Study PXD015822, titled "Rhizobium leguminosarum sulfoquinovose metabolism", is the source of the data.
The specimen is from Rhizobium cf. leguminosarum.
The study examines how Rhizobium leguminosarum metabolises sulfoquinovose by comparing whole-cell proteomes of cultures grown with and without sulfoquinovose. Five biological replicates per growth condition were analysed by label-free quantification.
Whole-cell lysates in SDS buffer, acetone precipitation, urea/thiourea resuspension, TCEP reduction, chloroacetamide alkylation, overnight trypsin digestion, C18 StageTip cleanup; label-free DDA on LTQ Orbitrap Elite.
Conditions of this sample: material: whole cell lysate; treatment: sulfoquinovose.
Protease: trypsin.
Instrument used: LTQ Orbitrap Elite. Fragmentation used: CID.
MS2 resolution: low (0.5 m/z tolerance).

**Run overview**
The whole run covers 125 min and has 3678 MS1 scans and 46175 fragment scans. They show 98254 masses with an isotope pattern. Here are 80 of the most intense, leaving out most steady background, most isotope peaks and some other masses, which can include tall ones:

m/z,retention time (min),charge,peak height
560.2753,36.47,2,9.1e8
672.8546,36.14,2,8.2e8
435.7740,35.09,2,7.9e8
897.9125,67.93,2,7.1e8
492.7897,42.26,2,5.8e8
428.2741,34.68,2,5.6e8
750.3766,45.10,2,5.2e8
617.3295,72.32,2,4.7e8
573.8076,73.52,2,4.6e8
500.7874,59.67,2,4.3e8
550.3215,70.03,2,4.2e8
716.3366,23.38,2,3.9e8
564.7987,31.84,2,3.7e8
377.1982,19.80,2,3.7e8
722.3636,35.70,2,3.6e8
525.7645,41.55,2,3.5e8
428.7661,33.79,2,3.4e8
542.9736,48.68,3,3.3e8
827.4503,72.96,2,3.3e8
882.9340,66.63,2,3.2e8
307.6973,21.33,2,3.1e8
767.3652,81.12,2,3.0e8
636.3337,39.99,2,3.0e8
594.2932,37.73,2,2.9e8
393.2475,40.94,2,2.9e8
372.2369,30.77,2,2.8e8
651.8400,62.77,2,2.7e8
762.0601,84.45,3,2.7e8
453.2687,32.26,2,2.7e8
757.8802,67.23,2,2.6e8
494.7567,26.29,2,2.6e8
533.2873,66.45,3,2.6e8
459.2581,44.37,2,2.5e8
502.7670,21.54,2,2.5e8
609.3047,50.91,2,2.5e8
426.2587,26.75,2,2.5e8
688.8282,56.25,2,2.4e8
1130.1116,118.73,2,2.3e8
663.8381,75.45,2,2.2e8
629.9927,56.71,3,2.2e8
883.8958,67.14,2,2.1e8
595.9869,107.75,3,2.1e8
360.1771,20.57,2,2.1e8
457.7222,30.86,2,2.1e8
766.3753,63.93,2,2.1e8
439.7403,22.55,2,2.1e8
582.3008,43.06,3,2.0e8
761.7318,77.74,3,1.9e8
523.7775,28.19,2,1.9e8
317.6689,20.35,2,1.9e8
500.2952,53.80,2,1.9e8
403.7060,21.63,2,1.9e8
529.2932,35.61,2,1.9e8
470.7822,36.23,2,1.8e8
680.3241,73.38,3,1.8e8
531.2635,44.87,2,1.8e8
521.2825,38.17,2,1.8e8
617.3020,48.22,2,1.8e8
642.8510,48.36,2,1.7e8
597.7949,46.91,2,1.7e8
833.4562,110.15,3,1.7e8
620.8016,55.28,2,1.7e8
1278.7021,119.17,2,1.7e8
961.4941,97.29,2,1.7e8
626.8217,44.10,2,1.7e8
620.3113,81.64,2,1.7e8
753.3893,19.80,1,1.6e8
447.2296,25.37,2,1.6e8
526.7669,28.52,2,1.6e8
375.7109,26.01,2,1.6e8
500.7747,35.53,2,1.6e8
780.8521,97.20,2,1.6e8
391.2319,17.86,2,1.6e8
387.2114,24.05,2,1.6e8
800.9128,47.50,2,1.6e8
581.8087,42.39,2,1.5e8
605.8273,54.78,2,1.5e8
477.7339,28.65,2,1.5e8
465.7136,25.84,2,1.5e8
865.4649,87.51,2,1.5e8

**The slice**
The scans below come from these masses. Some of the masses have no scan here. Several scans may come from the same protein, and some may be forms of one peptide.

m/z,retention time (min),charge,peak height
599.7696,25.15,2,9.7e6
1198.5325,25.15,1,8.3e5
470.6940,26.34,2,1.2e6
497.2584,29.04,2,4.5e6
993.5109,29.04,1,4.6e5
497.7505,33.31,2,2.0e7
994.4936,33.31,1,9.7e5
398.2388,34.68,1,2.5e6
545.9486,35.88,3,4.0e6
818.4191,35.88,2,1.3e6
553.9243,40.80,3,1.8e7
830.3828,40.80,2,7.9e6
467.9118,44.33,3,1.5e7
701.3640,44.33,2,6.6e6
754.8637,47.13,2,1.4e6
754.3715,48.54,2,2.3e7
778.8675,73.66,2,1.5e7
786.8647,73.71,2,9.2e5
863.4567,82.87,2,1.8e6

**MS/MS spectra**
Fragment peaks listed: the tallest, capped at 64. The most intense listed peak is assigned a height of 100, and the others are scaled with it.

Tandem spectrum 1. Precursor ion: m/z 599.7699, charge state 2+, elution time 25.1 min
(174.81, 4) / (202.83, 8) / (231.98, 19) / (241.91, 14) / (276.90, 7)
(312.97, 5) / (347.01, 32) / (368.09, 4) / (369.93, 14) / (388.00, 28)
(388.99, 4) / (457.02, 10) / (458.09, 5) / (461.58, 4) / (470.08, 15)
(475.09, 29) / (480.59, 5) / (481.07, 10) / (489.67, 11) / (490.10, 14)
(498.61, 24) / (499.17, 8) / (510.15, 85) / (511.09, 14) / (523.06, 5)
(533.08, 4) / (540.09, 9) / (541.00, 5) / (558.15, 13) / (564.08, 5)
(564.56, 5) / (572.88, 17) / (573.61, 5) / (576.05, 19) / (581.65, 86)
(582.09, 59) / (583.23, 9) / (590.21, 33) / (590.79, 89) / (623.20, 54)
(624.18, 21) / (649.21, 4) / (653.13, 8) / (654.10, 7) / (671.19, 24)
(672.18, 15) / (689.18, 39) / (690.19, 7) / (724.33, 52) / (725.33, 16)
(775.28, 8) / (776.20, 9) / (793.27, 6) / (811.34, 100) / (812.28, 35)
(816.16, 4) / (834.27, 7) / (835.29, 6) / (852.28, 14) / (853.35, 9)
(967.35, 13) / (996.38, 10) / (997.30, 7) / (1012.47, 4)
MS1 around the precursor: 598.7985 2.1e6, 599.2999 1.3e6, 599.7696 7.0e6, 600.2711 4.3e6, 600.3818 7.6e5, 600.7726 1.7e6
Identified fragments: 202.83 b2 | 231.98 y2 or a3 | 241.91 b3-H2O | 347.01 y3 | 369.93 b4-H2O | 388.00 b4 | 388.99 b4 M+1 | 457.02 b5-H2O | 470.08 y8++ | 475.09 b5 | 489.67 y9-H2O++ | 498.61 y9++ | 510.15 y4 | 511.09 y4 M+1 | 558.15 b6-H2O | 576.05 b6 | 590.79 precursor-H2O++ | 623.20 y5 | 624.18 y5 M+1 | 671.19 b7-H2O | 689.18 b7 | 690.19 b7 M+1 | 724.33 y6 | 725.33 y6 M+1 | 793.27 y7-H2O | 811.34 y7 | 812.28 y7 M+1 | 834.27 b8-H2O | 852.28 b8 | 853.35 b8 M+1 | 967.35 b9 | 996.38 y9 | 997.30 y9 M+1
Best match: DSGQSTLYDGR, 99%
Protein: a variant or close relative of DNA-directed RNA polymerase subunit beta (rpoB, B5ZYS7, Rhizobium leguminosarum)

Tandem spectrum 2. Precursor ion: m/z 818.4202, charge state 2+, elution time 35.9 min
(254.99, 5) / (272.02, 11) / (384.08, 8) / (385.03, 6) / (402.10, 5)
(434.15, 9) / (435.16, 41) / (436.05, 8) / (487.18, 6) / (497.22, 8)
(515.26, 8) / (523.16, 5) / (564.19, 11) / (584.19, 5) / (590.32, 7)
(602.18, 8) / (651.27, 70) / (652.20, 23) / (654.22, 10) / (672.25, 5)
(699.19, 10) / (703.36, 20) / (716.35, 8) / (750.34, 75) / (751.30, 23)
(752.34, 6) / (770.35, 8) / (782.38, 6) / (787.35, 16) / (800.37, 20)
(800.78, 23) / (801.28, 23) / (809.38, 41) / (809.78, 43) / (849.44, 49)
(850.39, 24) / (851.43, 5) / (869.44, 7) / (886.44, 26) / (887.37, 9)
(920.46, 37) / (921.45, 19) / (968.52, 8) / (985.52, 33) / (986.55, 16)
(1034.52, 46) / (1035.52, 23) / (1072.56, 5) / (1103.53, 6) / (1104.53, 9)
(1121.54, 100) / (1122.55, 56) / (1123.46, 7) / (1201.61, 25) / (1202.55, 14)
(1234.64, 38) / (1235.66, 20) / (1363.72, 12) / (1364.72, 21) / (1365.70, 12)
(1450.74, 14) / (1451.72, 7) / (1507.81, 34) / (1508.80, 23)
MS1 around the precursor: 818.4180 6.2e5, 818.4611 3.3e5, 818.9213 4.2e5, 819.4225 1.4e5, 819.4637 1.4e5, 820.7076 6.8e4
Identified fragments: 272.02 y2 | 384.08 b4-H2O | 402.10 b4 | 435.16 y3 | 436.05 y3 M+1 | 487.18 a5 | 497.22 b5-H2O | 515.26 b5 | 564.19 y4 | 584.19 b6-H2O | 602.18 b6 | 651.27 y5 | 652.20 y5 M+1 | 716.35 b7 | 750.34 y6 | 751.30 y6 M+1 | 770.35 b8-NH3 | 787.35 b8 | 809.78 precursor-H2O++ | 849.44 y7 | 850.39 y7 M+1 | 869.44 b9-NH3 | 886.44 b9 | 887.37 b9 M+1 | 920.46 y8 | 921.45 y8 M+1 | 968.52 b10-NH3 | 985.52 b10 | 986.55 b10 M+1 | 1034.52 y9 | 1035.52 y9 M+1 | 1072.56 b11 | 1103.53 y10-H2O | 1104.53 y10-NH3 | 1121.54 y10 | 1122.55 y10 M+1 | 1201.61 b12 | 1202.55 b12 M+1 | 1234.64 y11 | 1235.66 y11 M+1 | 1363.72 y12 | 1364.72 b13 | 1365.70 b13 M+1 | 1450.74 y13 | 1451.72 y13 M+1 | 1507.81 y14 | 1508.80 y14 M+1
Best match: KGSELSNAVVSEYPR, 99%
Protein: a variant or close relative of DNA-directed RNA polymerase subunit beta (rpoB, B5ZYS7, Rhizobium leguminosarum)

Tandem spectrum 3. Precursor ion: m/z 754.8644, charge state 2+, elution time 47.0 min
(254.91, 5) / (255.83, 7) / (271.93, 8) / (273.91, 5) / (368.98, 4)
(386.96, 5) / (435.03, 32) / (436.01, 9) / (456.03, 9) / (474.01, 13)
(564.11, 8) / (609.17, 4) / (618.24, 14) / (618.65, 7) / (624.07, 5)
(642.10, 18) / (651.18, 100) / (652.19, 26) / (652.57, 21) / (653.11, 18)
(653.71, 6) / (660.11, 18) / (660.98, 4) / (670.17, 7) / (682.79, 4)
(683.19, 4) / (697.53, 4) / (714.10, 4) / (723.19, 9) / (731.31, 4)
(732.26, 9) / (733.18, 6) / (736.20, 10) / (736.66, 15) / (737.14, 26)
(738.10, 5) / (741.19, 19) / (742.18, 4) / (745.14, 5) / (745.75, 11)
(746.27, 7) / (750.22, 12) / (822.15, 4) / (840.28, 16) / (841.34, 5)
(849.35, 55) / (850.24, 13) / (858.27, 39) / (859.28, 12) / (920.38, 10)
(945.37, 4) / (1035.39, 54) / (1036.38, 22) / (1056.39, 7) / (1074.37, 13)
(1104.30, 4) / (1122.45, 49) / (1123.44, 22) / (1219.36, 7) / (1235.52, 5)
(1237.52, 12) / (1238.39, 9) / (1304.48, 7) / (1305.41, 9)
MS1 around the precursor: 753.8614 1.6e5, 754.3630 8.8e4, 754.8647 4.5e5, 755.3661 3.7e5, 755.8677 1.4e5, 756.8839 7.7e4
Compared with scan 2, the neutral mass is about 127.11 Da lighter. Recurring here: scan 2's y2, y3, y4, y5, y6, y7 and y8. Moved by the same mass: scan 2's b8 to 660.11 (b7 here), b10 to 858.27 (b9 here), b11 to 945.37 (b10 here), b12 to 1074.37 (b11 here), b13 to 1237.52 (b12 here).
Identified fragments: 255.83 b3-H2O | 271.93 y2 | 273.91 b3 | 368.98 b4-H2O | 386.96 b4 | 435.03 y3 | 436.01 y3 M+1 | 456.03 b5-H2O | 474.01 b5 | 564.11 y4 | 609.17 y11-H2O++ | 618.24 y11++ | 642.10 b7-H2O | 651.18 y5 | 652.19 y5 M+1 | 660.11 b7 | 660.98 b7 M+1 | 682.79 y12++ | 731.31 a8 | 732.26 y6-H2O | 741.19 b8-H2O | 745.75 precursor-H2O++ | 750.22 y6 | 840.28 b9-H2O | 849.35 y7 | 850.24 y7 M+1 | 858.27 b9 | 859.28 b9 M+1 | 920.38 y8 | 945.37 b10 | 1035.39 y9 | 1036.38 y9 M+1 | 1056.39 b11-H2O | 1074.37 b11 | 1122.45 y10 | 1123.44 y10 M+1 | 1219.36 b12-H2O | 1235.52 y11 | 1237.52 b12 | 1238.39 b12 M+1
Best match: GSELSN[+0.9840]AVVSEYPR, 99%
Protein: a variant or close relative of DNA-directed RNA polymerase subunit beta (rpoB, B5ZYS7, Rhizobium leguminosarum)

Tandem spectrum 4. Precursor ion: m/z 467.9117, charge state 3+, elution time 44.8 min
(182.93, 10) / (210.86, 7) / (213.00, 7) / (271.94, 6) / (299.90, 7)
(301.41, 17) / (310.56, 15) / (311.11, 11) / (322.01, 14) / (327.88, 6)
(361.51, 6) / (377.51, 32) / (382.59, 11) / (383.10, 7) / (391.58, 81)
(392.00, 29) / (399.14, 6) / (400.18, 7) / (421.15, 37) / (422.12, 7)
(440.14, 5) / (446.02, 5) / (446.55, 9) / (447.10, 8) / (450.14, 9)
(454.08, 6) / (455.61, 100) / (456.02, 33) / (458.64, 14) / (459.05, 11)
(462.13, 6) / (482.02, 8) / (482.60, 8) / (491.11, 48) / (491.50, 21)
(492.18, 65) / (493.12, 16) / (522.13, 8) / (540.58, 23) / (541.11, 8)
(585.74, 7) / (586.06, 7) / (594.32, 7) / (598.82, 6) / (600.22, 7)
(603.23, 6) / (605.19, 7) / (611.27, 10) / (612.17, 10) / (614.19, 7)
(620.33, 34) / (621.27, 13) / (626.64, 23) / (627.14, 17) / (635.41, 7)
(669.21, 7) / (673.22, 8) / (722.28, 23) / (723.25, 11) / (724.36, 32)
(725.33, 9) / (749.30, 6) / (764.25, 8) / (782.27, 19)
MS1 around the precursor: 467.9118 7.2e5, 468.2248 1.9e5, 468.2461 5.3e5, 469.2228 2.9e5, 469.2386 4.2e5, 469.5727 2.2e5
Identified fragments: 310.56 y5++ | 322.01 y2 | 382.59 b8-H2O++ | 391.58 b8++ | 421.15 y3 | 422.12 y3 M+1 | 455.61 b9++ | 491.11 b10++ | 492.18 y4 | 493.12 y4 M+1 | 540.58 b11++ | 603.23 y5-NH3 | 614.19 b12++ | 620.33 y5 | 621.27 y5 M+1 | 669.21 b7 | 764.25 b8-H2O | 782.27 b8
Best match: GGRPDEGLQAVFR, 99%
Protein: a variant or close relative of DNA-directed RNA polymerase subunit beta (rpoB, B5ZYS7, Rhizobium leguminosarum)

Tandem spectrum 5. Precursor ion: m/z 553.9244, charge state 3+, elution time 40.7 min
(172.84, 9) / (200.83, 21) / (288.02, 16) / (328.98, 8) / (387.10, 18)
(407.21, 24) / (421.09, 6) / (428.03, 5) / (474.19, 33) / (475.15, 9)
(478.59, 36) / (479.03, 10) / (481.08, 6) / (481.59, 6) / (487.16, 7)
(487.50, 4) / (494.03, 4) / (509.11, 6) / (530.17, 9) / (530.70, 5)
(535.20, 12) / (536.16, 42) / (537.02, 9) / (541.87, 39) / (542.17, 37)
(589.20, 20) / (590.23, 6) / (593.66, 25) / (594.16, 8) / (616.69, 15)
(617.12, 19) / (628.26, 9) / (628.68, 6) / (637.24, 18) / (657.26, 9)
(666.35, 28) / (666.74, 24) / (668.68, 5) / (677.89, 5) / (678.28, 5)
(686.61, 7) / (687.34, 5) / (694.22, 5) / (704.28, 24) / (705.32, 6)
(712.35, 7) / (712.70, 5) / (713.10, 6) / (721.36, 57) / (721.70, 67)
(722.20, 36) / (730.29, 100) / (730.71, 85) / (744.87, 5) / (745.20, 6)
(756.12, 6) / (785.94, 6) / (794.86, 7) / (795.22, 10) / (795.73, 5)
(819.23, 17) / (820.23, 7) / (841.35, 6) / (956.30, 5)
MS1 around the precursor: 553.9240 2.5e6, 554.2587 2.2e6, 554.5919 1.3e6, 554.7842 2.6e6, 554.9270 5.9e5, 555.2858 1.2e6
Identified fragments: 200.83 b2 | 288.02 y2 | 328.98 b3 | 387.10 y3 | 421.09 b7++ | 428.03 b4 | 474.19 y4 | 475.15 y4 M+1 | 478.59 b8++ | 530.17 y13+++ | 536.16 b9++ | 589.20 y5 | 590.23 y5 M+1 | 593.66 b10++ | 617.12 y10++ | 628.26 b11-H2O++ | 637.24 b11++ | 657.26 y11-H2O++ | 666.35 y11++ | 686.61 b12++ | 694.22 b6 | 704.28 y6 | 705.32 y6 M+1 | 721.36 y12-H2O++ | 730.29 y12++ | 795.22 y13++ | 819.23 y7 | 820.23 y7 M+1 | 841.35 b7 | 956.30 b8
Best match: AEQVHEFDDDSVLR, 99%
Protein: a variant or close relative of DNA-directed RNA polymerase subunit beta (rpoB, B5ZYS7, Rhizobium leguminosarum)

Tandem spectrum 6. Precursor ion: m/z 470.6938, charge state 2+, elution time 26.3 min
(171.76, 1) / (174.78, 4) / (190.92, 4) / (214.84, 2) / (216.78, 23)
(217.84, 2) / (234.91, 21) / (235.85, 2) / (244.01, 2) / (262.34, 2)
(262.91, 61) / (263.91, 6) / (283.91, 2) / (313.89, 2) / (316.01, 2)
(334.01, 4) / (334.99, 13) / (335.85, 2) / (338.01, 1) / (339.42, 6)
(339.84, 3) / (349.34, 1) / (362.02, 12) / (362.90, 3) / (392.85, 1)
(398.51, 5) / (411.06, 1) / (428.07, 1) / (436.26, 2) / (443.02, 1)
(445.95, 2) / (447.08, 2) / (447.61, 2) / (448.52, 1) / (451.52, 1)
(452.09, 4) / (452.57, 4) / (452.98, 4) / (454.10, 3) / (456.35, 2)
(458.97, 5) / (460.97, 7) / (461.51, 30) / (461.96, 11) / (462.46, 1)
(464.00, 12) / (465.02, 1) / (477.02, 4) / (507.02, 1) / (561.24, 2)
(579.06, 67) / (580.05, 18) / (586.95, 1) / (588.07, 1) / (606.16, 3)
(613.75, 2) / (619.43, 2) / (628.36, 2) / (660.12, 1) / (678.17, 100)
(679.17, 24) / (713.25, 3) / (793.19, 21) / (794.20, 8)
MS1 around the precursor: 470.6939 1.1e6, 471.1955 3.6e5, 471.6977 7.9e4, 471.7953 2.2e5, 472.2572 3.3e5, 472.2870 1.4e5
Identified fragments: 234.91 a2 | 262.91 b2 | 334.01 a3 | 334.99 y2 | 362.02 b3 | 362.90 b3 M+1 | 445.95 y3-H2O | 458.97 b4-H2O | 461.51 precursor-H2O++ | 464.00 y3 | 465.02 y3 M+1 | 477.02 b4 | 579.06 y4 | 580.05 y4 M+1 | 606.16 b5 | 678.17 y5 | 679.17 y5 M+1 | 793.19 y6 | 794.20 y6 M+1
Best match: FDVDEC[+57.0215]R, 99%
Protein: DNA-directed RNA polymerase subunit beta (rpoB, B5ZYS7, Rhizobium leguminosarum)

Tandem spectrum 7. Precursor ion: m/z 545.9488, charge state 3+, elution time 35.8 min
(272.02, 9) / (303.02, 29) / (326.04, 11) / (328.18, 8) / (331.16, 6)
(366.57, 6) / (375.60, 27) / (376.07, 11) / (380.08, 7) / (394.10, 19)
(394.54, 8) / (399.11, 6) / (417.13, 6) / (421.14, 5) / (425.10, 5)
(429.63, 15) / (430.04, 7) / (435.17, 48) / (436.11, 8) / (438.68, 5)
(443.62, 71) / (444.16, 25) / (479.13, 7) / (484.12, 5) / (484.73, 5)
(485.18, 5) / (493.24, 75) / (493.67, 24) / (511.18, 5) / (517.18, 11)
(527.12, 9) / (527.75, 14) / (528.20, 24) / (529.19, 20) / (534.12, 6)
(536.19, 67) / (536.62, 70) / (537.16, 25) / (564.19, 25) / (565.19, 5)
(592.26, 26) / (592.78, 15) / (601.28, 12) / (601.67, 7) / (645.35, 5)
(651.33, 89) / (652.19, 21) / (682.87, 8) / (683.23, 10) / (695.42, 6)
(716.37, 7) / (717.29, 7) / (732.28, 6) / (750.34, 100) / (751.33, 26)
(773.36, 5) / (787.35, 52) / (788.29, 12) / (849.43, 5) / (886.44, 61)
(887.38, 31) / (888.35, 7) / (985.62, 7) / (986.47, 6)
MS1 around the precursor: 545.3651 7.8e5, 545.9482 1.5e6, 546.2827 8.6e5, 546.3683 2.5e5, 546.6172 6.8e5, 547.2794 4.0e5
The same neutral mass as scan 2, in a different charge state and at about the same time. Recurring here: that scan's b9, b10, y2, y3, y4, y5, y6 and y7.
Identified fragments: 272.02 y2 | 326.04 y5++ | 375.60 y6++ | 394.10 b8++ | 425.10 y7++ | 435.17 y3 | 436.11 y3 M+1 | 443.62 b9++ | 493.24 b10++ | 527.75 b11-H2O++ | 536.62 b11++ | 564.19 y4 | 565.19 y4 M+1 | 592.26 b12-H2O++ | 601.28 b12++ | 651.33 y5 | 652.19 y5 M+1 | 683.23 b13++ | 716.37 b7 | 732.28 y6-H2O | 750.34 y6 | 751.33 y6 M+1 | 787.35 b8 | 788.29 b8 M+1 | 849.43 y7 | 886.44 b9 | 887.38 b9 M+1 | 985.62 b10 | 986.47 b10 M+1
Best match: KGSELSNAVVSEYPR, 99%
Protein: a variant or close relative of DNA-directed RNA polymerase subunit beta (rpoB, B5ZYS7, Rhizobium leguminosarum)

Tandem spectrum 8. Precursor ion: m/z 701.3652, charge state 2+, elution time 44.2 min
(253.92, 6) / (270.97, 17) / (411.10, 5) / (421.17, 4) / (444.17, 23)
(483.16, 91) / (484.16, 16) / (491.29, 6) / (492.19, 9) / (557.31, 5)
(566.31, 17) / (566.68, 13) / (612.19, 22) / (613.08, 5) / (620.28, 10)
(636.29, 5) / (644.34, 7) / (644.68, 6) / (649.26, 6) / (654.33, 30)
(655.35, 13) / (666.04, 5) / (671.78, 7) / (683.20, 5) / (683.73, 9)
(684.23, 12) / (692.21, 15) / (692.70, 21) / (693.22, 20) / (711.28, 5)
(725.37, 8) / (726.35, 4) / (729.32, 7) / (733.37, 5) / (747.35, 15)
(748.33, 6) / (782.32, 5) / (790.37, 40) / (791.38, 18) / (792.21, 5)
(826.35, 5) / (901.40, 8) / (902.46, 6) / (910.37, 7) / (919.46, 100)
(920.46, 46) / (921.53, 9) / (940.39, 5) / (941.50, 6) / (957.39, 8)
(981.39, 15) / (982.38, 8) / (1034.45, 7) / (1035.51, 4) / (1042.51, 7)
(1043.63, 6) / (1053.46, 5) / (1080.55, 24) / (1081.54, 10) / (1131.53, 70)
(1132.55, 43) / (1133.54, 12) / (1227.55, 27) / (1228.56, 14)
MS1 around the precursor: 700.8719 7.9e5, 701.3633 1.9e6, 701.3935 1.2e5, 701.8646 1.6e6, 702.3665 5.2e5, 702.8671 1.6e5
Same neutral mass as scan 4, in a different charge state. Recurring here: that scan's b8, y3, y4 and y5.
Identified fragments: 253.92 b3-NH3 | 270.97 b3 | 421.17 y3 | 483.16 b5 | 484.16 b5 M+1 | 492.19 y4 | 566.31 y10++ | 612.19 b6 | 613.08 b6 M+1 | 620.28 y5 | 644.34 y11++ | 692.21 precursor-H2O++ | 733.37 y6 | 782.32 b8 | 790.37 y7 | 791.38 y7 M+1 | 901.40 y8-H2O | 910.37 b9 | 919.46 y8 | 920.46 y8 M+1 | 981.39 b10 | 982.38 b10 M+1 | 1034.45 y9 | 1035.51 y9 M+1 | 1080.55 b11 | 1081.54 b11 M+1 | 1131.53 y10 | 1132.55 y10 M+1 | 1227.55 b12 | 1228.56 b12 M+1
Best match: GGRPDEGLQAVFR, 99%
Protein: a variant or close relative of DNA-directed RNA polymerase subunit beta (rpoB, B5ZYS7, Rhizobium leguminosarum)

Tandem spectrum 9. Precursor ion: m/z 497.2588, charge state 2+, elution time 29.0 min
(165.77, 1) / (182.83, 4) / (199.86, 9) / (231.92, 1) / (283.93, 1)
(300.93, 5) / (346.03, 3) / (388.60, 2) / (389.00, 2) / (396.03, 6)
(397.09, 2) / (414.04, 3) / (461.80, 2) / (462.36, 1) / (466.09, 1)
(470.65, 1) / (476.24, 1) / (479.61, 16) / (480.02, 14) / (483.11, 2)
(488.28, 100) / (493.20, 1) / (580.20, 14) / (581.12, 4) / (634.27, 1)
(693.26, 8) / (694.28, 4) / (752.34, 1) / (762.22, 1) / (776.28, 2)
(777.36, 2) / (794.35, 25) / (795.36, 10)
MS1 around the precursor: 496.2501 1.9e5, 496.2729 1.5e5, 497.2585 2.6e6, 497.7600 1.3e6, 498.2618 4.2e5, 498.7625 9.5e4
Identified fragments: 182.83 b2-NH3 | 199.86 b2 | 300.93 b3 | 346.03 y3 | 388.60 y7-H2O++ | 396.03 b4-H2O | 414.04 b4 | 488.28 precursor-H2O++ | 580.20 y5 | 581.12 y5 M+1 | 693.26 y6 | 694.28 y6 M+1 | 794.35 y7 | 795.36 y7 M+1
Best match: AQTLSFNGR, 99%
Protein: DNA-directed RNA polymerase subunit beta (rpoB, B5ZYS7, Rhizobium leguminosarum)

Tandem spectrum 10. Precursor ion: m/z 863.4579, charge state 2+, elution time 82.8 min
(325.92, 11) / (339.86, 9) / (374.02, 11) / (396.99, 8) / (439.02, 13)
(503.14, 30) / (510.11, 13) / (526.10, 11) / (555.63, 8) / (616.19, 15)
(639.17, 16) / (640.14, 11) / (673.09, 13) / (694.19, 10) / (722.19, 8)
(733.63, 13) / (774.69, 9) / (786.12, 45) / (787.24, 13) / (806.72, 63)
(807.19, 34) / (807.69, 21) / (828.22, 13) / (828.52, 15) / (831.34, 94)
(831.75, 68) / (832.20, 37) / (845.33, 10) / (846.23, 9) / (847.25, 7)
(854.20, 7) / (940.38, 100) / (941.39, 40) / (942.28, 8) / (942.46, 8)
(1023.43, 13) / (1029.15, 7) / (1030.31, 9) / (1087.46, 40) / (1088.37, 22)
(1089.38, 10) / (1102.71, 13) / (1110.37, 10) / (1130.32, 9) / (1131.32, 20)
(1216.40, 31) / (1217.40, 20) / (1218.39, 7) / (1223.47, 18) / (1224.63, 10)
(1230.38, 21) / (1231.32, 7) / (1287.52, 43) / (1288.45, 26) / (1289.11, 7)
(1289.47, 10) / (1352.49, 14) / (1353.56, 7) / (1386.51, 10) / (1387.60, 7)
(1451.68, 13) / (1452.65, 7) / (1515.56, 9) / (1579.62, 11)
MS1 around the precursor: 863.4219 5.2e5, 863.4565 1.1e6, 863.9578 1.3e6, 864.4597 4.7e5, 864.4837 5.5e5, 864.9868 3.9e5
Identified fragments: 374.02 y3 | 439.02 b4 | 503.14 y4 | 510.11 b5 | 616.19 y5 | 639.17 b6 | 694.19 y12++ | 786.12 b7 | 787.24 b7 M+1 | 806.72 y14++ | 854.20 precursor-H2O++ | 940.38 y8 | 941.39 y8 M+1 | 1087.46 y9 | 1088.37 y9 M+1 | 1110.37 b10 | 1216.40 y10 | 1217.40 y10 M+1 | 1223.47 b11 | 1224.63 b11 M+1 | 1287.52 y11 | 1288.45 y11 M+1 | 1352.49 b12 | 1353.56 b12 M+1 | 1386.51 y12 | 1387.60 y12 M+1 | 1451.68 b13 | 1452.65 b13 M+1 | 1515.56 y13 | 1579.62 b14
Best match: IPEVAEM[+15.9949]PNLIEVQK, 99%
Protein: DNA-directed RNA polymerase subunit beta (rpoB, B5ZYS7, Rhizobium leguminosarum)

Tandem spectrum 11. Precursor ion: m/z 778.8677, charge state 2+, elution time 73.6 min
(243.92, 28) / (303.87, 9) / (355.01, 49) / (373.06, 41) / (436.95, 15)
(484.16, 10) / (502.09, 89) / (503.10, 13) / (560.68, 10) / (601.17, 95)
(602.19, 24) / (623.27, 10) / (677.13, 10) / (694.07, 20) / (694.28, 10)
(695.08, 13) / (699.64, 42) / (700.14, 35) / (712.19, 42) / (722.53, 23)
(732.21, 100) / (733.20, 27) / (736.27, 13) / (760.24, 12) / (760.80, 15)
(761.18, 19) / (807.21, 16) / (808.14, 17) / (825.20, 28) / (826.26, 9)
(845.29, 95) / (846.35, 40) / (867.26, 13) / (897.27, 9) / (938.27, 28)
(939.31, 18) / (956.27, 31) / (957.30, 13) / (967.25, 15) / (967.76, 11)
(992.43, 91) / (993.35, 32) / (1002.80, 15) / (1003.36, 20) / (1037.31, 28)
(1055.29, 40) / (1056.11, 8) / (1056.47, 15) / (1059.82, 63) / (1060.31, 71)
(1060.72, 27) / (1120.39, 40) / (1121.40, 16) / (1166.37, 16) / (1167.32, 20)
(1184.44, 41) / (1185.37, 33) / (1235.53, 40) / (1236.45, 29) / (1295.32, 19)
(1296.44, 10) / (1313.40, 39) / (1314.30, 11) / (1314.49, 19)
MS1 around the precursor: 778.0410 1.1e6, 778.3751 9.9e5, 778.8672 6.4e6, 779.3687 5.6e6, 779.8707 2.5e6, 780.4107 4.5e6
Identified fragments: 243.92 y2 | 355.01 y3-H2O | 373.06 y3 | 436.95 b4 | 484.16 y4-H2O | 502.09 y4 | 503.10 y4 M+1 | 560.68 y9++ | 601.17 y5 | 602.19 y5 M+1 | 694.07 b6-H2O | 699.64 y11++ | 712.19 b6 | 732.21 y6 | 733.20 y6 M+1 | 807.21 b7-H2O | 808.14 b7-NH3 | 825.20 b7 | 826.26 b7 M+1 | 845.29 y7 | 846.35 y7 M+1 | 938.27 b8-H2O | 939.31 b8-H2O M+1 | 956.27 b8 | 957.30 b8 M+1 | 992.43 y8 | 993.35 y8 M+1 | 1037.31 b9-H2O | 1055.29 b9 | 1056.11 b9 M+1 | 1120.39 y9 | 1121.40 y9 M+1 | 1166.37 b10-H2O | 1167.32 b10-NH3 | 1184.44 b10 | 1185.37 b10 M+1 | 1235.53 y10 | 1236.45 y10 M+1 | 1295.32 b11-H2O | 1313.40 b11 | 1314.30 b11 M+1
Best match: ASYDQFLMVEEPK, 99%
Protein: DNA-directed RNA polymerase subunit beta (rpoB, B5ZYS7, Rhizobium leguminosarum)

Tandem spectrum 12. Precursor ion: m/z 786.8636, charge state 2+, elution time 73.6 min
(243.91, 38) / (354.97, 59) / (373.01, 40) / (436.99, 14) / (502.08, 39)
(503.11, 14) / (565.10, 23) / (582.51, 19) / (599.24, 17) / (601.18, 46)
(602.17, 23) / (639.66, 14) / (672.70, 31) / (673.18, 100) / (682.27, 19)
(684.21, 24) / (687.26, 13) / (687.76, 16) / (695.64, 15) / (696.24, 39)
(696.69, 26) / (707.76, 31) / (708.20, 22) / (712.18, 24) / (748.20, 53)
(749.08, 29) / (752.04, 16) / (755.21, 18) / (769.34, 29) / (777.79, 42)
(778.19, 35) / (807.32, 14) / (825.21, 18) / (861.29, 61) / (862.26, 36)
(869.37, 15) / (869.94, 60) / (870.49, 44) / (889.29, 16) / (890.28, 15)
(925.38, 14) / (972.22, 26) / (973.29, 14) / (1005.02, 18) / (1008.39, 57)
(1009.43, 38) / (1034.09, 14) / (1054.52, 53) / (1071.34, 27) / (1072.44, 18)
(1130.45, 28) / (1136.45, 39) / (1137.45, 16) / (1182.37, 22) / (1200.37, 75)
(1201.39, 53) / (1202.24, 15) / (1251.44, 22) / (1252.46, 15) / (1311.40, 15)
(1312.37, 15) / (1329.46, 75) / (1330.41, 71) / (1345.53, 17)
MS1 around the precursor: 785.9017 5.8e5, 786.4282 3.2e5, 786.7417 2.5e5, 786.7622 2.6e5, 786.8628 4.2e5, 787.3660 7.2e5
Relative to scan 11, this peptide measures about 15.99 Da heavier. The peaks in common include scan 11's b4, b6, b7, y2, y3, y4 and y5. Shifted by that mass: scan 11's b8 to 972.22, b9 to 1071.34, b10 to 1200.37, b11 to 1329.46, y6 to 748.20.
Identified fragments: 243.91 y2 | 373.01 y3 | 436.99 b4 | 502.08 y4 | 503.11 y4 M+1 | 565.10 b5 | 601.18 y5 | 602.17 y5 M+1 | 684.21 a6 | 707.76 y11++ | 712.18 b6 | 748.20 y6 | 749.08 y6 M+1 | 777.79 precursor-H2O++ | 807.32 b7-H2O | 825.21 b7 | 861.29 y7 | 862.26 y7 M+1 | 972.22 b8 | 973.29 b8 M+1 | 1008.39 y8 | 1009.43 y8 M+1 | 1071.34 b9 | 1072.44 b9 M+1 | 1136.45 y9 | 1137.45 y9 M+1 | 1182.37 b10-H2O | 1200.37 b10 | 1201.39 b10 M+1 | 1251.44 y10 | 1252.46 y10 M+1 | 1311.40 b11-H2O | 1329.46 b11 | 1330.41 b11 M+1
Best match: ASYDQFLM[+15.9949]VEEPK, 99%
Protein: DNA-directed RNA polymerase subunit beta (rpoB, B5ZYS7, Rhizobium leguminosarum)

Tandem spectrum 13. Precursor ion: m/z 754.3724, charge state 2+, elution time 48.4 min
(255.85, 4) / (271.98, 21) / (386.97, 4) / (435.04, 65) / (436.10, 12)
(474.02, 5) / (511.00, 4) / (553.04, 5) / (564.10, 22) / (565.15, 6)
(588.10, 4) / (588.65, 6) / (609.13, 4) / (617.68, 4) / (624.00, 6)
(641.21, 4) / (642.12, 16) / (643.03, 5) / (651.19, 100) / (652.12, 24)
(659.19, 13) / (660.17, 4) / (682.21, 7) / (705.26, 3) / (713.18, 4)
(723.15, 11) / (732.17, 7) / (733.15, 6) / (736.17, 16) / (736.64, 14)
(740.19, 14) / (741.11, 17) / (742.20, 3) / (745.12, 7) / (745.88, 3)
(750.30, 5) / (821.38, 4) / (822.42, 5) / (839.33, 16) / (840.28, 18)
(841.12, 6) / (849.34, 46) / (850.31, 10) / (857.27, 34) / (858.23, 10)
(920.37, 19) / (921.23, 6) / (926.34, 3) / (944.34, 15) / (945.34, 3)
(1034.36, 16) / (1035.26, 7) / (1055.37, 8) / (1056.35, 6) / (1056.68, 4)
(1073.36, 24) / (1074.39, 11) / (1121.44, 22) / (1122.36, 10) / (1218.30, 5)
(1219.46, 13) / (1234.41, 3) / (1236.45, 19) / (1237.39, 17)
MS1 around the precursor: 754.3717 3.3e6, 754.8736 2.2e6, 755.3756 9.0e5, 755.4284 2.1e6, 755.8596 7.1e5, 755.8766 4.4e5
Relative to scan 3, the neutral mass is about 0.98 Da lighter. The peaks in common include that scan's b5, y2, y3, y4, y5, y6, y7 and y8.
Identified fragments: 271.98 y2 | 386.97 b4 | 435.04 y3 | 436.10 y3 M+1 | 474.02 b5 | 564.10 y4 | 565.15 y4 M+1 | 588.10 b6 | 617.68 y11++ | 641.21 b7-H2O | 642.12 b7-NH3 | 643.03 b7-NH3 M+1 | 651.19 y5 | 652.12 y5 M+1 | 659.19 b7 | 660.17 b7 M+1 | 682.21 y12++ | 732.17 y6-H2O | 740.19 b8-H2O | 750.30 y6 | 839.33 b9-H2O | 840.28 b9-NH3 | 841.12 b9-NH3 M+1 | 849.34 y7 | 850.31 y7 M+1 | 857.27 b9 | 858.23 b9 M+1 | 920.37 y8 | 921.23 y8 M+1 | 926.34 b10-H2O | 944.34 b10 | 945.34 b10 M+1 | 1034.36 y9 | 1035.26 y9 M+1 | 1055.37 b11-H2O | 1073.36 b11 | 1074.39 b11 M+1 | 1121.44 y10 | 1122.36 y10 M+1 | 1219.46 b12-NH3 | 1236.45 b12 | 1237.39 b12 M+1
Best match: GSELSNAVVSEYPR, 99%
Protein: a variant or close relative of DNA-directed RNA polymerase subunit beta (rpoB, B5ZYS7, Rhizobium leguminosarum)

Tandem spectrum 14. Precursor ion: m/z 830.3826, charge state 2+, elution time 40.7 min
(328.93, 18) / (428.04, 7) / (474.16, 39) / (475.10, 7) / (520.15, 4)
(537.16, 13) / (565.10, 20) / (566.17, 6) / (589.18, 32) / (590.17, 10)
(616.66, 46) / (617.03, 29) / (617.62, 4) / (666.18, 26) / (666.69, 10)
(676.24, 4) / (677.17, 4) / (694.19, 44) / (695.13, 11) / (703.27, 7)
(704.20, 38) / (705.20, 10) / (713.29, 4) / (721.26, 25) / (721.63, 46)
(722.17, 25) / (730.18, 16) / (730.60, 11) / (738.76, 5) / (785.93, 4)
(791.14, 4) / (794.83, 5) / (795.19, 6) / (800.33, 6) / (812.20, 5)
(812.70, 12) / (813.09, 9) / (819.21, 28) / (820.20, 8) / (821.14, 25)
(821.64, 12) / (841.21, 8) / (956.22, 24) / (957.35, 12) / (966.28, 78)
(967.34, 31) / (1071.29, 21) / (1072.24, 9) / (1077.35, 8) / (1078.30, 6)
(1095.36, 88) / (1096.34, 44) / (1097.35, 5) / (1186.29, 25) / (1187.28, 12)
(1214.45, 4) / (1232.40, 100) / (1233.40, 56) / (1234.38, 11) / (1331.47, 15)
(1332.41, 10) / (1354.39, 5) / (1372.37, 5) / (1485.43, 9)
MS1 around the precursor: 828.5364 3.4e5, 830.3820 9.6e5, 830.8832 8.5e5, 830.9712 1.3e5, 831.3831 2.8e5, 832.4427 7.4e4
Same neutral mass as scan 5, in a different charge state and at about the same time. The peaks in common include scan 5's y4, y5, y6, y7, y10++, y11++, y12++ and y13++.
Identified fragments: 328.93 b3 | 428.04 b4 | 474.16 y4 | 475.10 y4 M+1 | 537.16 a5 | 565.10 b5 | 566.17 b5 M+1 | 589.18 y5 | 590.17 y5 M+1 | 616.66 y10++ | 666.69 y11++ | 676.24 b6-H2O | 694.19 b6 | 695.13 b6 M+1 | 704.20 y6 | 705.20 y6 M+1 | 721.26 y12-H2O++ | 730.18 y12++ | 795.19 y13++ | 819.21 y7 | 820.20 y7 M+1 | 821.14 precursor-H2O++ | 841.21 b7 | 956.22 b8 | 957.35 b8 M+1 | 966.28 y8 | 967.34 y8 M+1 | 1071.29 b9 | 1072.24 b9 M+1 | 1077.35 y9-H2O | 1095.36 y9 | 1096.34 y9 M+1 | 1186.29 b10 | 1187.28 b10 M+1 | 1214.45 y10-H2O | 1232.40 y10 | 1233.40 y10 M+1 | 1331.47 y11 | 1332.41 y11 M+1 | 1354.39 b12-H2O | 1372.37 b12 | 1485.43 b13
Best match: AEQVHEFDDDSVLR, 99%
Protein: a variant or close relative of DNA-directed RNA polymerase subunit beta (rpoB, B5ZYS7, Rhizobium leguminosarum)

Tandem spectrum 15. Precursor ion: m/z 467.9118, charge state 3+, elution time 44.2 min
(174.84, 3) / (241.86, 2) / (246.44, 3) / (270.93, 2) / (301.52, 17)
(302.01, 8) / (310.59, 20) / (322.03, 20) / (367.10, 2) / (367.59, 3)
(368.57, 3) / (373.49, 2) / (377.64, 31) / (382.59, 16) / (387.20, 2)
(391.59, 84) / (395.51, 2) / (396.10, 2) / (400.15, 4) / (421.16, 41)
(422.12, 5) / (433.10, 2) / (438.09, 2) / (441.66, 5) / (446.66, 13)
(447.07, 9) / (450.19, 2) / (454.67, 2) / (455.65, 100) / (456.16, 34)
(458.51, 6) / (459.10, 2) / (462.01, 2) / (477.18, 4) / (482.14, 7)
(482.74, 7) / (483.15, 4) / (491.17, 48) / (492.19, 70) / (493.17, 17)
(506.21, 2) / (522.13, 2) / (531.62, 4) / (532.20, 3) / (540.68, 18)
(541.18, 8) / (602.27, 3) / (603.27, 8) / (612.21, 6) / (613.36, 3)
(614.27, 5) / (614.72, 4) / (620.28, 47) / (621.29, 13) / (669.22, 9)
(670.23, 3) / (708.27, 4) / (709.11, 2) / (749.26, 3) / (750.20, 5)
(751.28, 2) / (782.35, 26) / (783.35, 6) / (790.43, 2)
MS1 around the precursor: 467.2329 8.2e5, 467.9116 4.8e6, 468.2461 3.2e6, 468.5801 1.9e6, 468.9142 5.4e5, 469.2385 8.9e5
The same precursor as scan 4. Recurring here: scan 4's b10++, b11++, b12++, y2, y3, y4, y5 and y5++.
Identified fragments: 310.59 y5++ | 322.03 y2 | 382.59 b8-H2O++ | 391.59 b8++ | 421.16 y3 | 422.12 y3 M+1 | 446.66 b9-H2O++ | 455.65 b9++ | 491.17 b10++ | 492.19 y4 | 493.17 y4 M+1 | 540.68 b11++ | 602.27 y5-H2O | 603.27 y5-NH3 | 612.21 b6 | 613.36 b6 M+1 | 614.27 b12++ | 620.28 y5 | 621.29 y5 M+1 | 669.22 b7 | 670.23 b7 M+1 | 782.35 b8 | 783.35 b8 M+1 | 790.43 y7
Best match: GGRPDEGLQAVFR, 99%
Protein: a variant or close relative of DNA-directed RNA polymerase subunit beta (rpoB, B5ZYS7, Rhizobium leguminosarum)

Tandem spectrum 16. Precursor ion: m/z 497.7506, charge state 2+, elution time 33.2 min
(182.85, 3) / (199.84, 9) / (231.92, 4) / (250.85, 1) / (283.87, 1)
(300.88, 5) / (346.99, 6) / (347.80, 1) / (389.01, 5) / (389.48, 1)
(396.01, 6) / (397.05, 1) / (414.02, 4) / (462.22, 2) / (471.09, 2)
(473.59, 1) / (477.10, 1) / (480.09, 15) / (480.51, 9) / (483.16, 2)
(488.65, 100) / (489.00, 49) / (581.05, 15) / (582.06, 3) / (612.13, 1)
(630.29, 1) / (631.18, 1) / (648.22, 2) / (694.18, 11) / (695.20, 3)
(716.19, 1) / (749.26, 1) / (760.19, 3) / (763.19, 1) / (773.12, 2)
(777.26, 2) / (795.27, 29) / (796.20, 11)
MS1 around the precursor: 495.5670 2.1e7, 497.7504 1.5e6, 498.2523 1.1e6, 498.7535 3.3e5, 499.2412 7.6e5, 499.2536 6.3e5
Relative to scan 9, the neutral mass is about 0.98 Da heavier. The peaks in common include scan 9's b2, b3 and b4.
Identified fragments: 182.85 b2-NH3 | 199.84 b2 | 231.92 y2 | 300.88 b3 | 346.99 y3 | 389.01 y7-H2O++ | 396.01 b4-H2O | 414.02 b4 | 483.16 b5-H2O | 488.65 precursor-H2O++ | 581.05 y5 | 582.06 y5 M+1 | 694.18 y6 | 695.20 y6 M+1 | 763.19 b7 | 795.27 y7 | 796.20 y7 M+1
Best match: AQTLSFN[+0.9840]GR, 99%
Protein: DNA-directed RNA polymerase subunit beta (rpoB, B5ZYS7, Rhizobium leguminosarum)

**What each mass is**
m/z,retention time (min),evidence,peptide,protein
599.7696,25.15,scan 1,DSGQSTLYDGR,a variant or close relative of rpoB
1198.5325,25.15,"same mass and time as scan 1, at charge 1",DSGQSTLYDGR,a variant or close relative of rpoB
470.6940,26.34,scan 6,FDVDEC[+57.0215]R,rpoB
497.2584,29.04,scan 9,AQTLSFNGR,rpoB
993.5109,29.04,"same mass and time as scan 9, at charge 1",AQTLSFNGR,rpoB
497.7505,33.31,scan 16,AQTLSFN[+0.9840]GR,rpoB
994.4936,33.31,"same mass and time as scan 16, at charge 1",AQTLSFN[+0.9840]GR,rpoB
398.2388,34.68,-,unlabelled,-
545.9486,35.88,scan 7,KGSELSNAVVSEYPR,a variant or close relative of rpoB
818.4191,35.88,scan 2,KGSELSNAVVSEYPR,a variant or close relative of rpoB
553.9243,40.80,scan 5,AEQVHEFDDDSVLR,a variant or close relative of rpoB
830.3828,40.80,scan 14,AEQVHEFDDDSVLR,a variant or close relative of rpoB
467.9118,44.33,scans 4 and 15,GGRPDEGLQAVFR,a variant or close relative of rpoB
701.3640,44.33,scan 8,GGRPDEGLQAVFR,a variant or close relative of rpoB
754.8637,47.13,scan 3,GSELSN[+0.9840]AVVSEYPR,a variant or close relative of rpoB
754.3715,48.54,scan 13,GSELSNAVVSEYPR,a variant or close relative of rpoB
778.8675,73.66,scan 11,ASYDQFLMVEEPK,rpoB
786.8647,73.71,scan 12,ASYDQFLM[+15.9949]VEEPK,rpoB
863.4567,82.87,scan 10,IPEVAEM[+15.9949]PNLIEVQK,rpoB

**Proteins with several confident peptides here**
- Scans 1, 2, 3, 4, 5, 6, 7, 8, 9, 10, 11, 12, 13, 14, 15 and 16: 9 peptides of DNA-directed RNA polymerase subunit beta (rpoB, B5ZYS7, Rhizobium leguminosarum) or of its close relatives.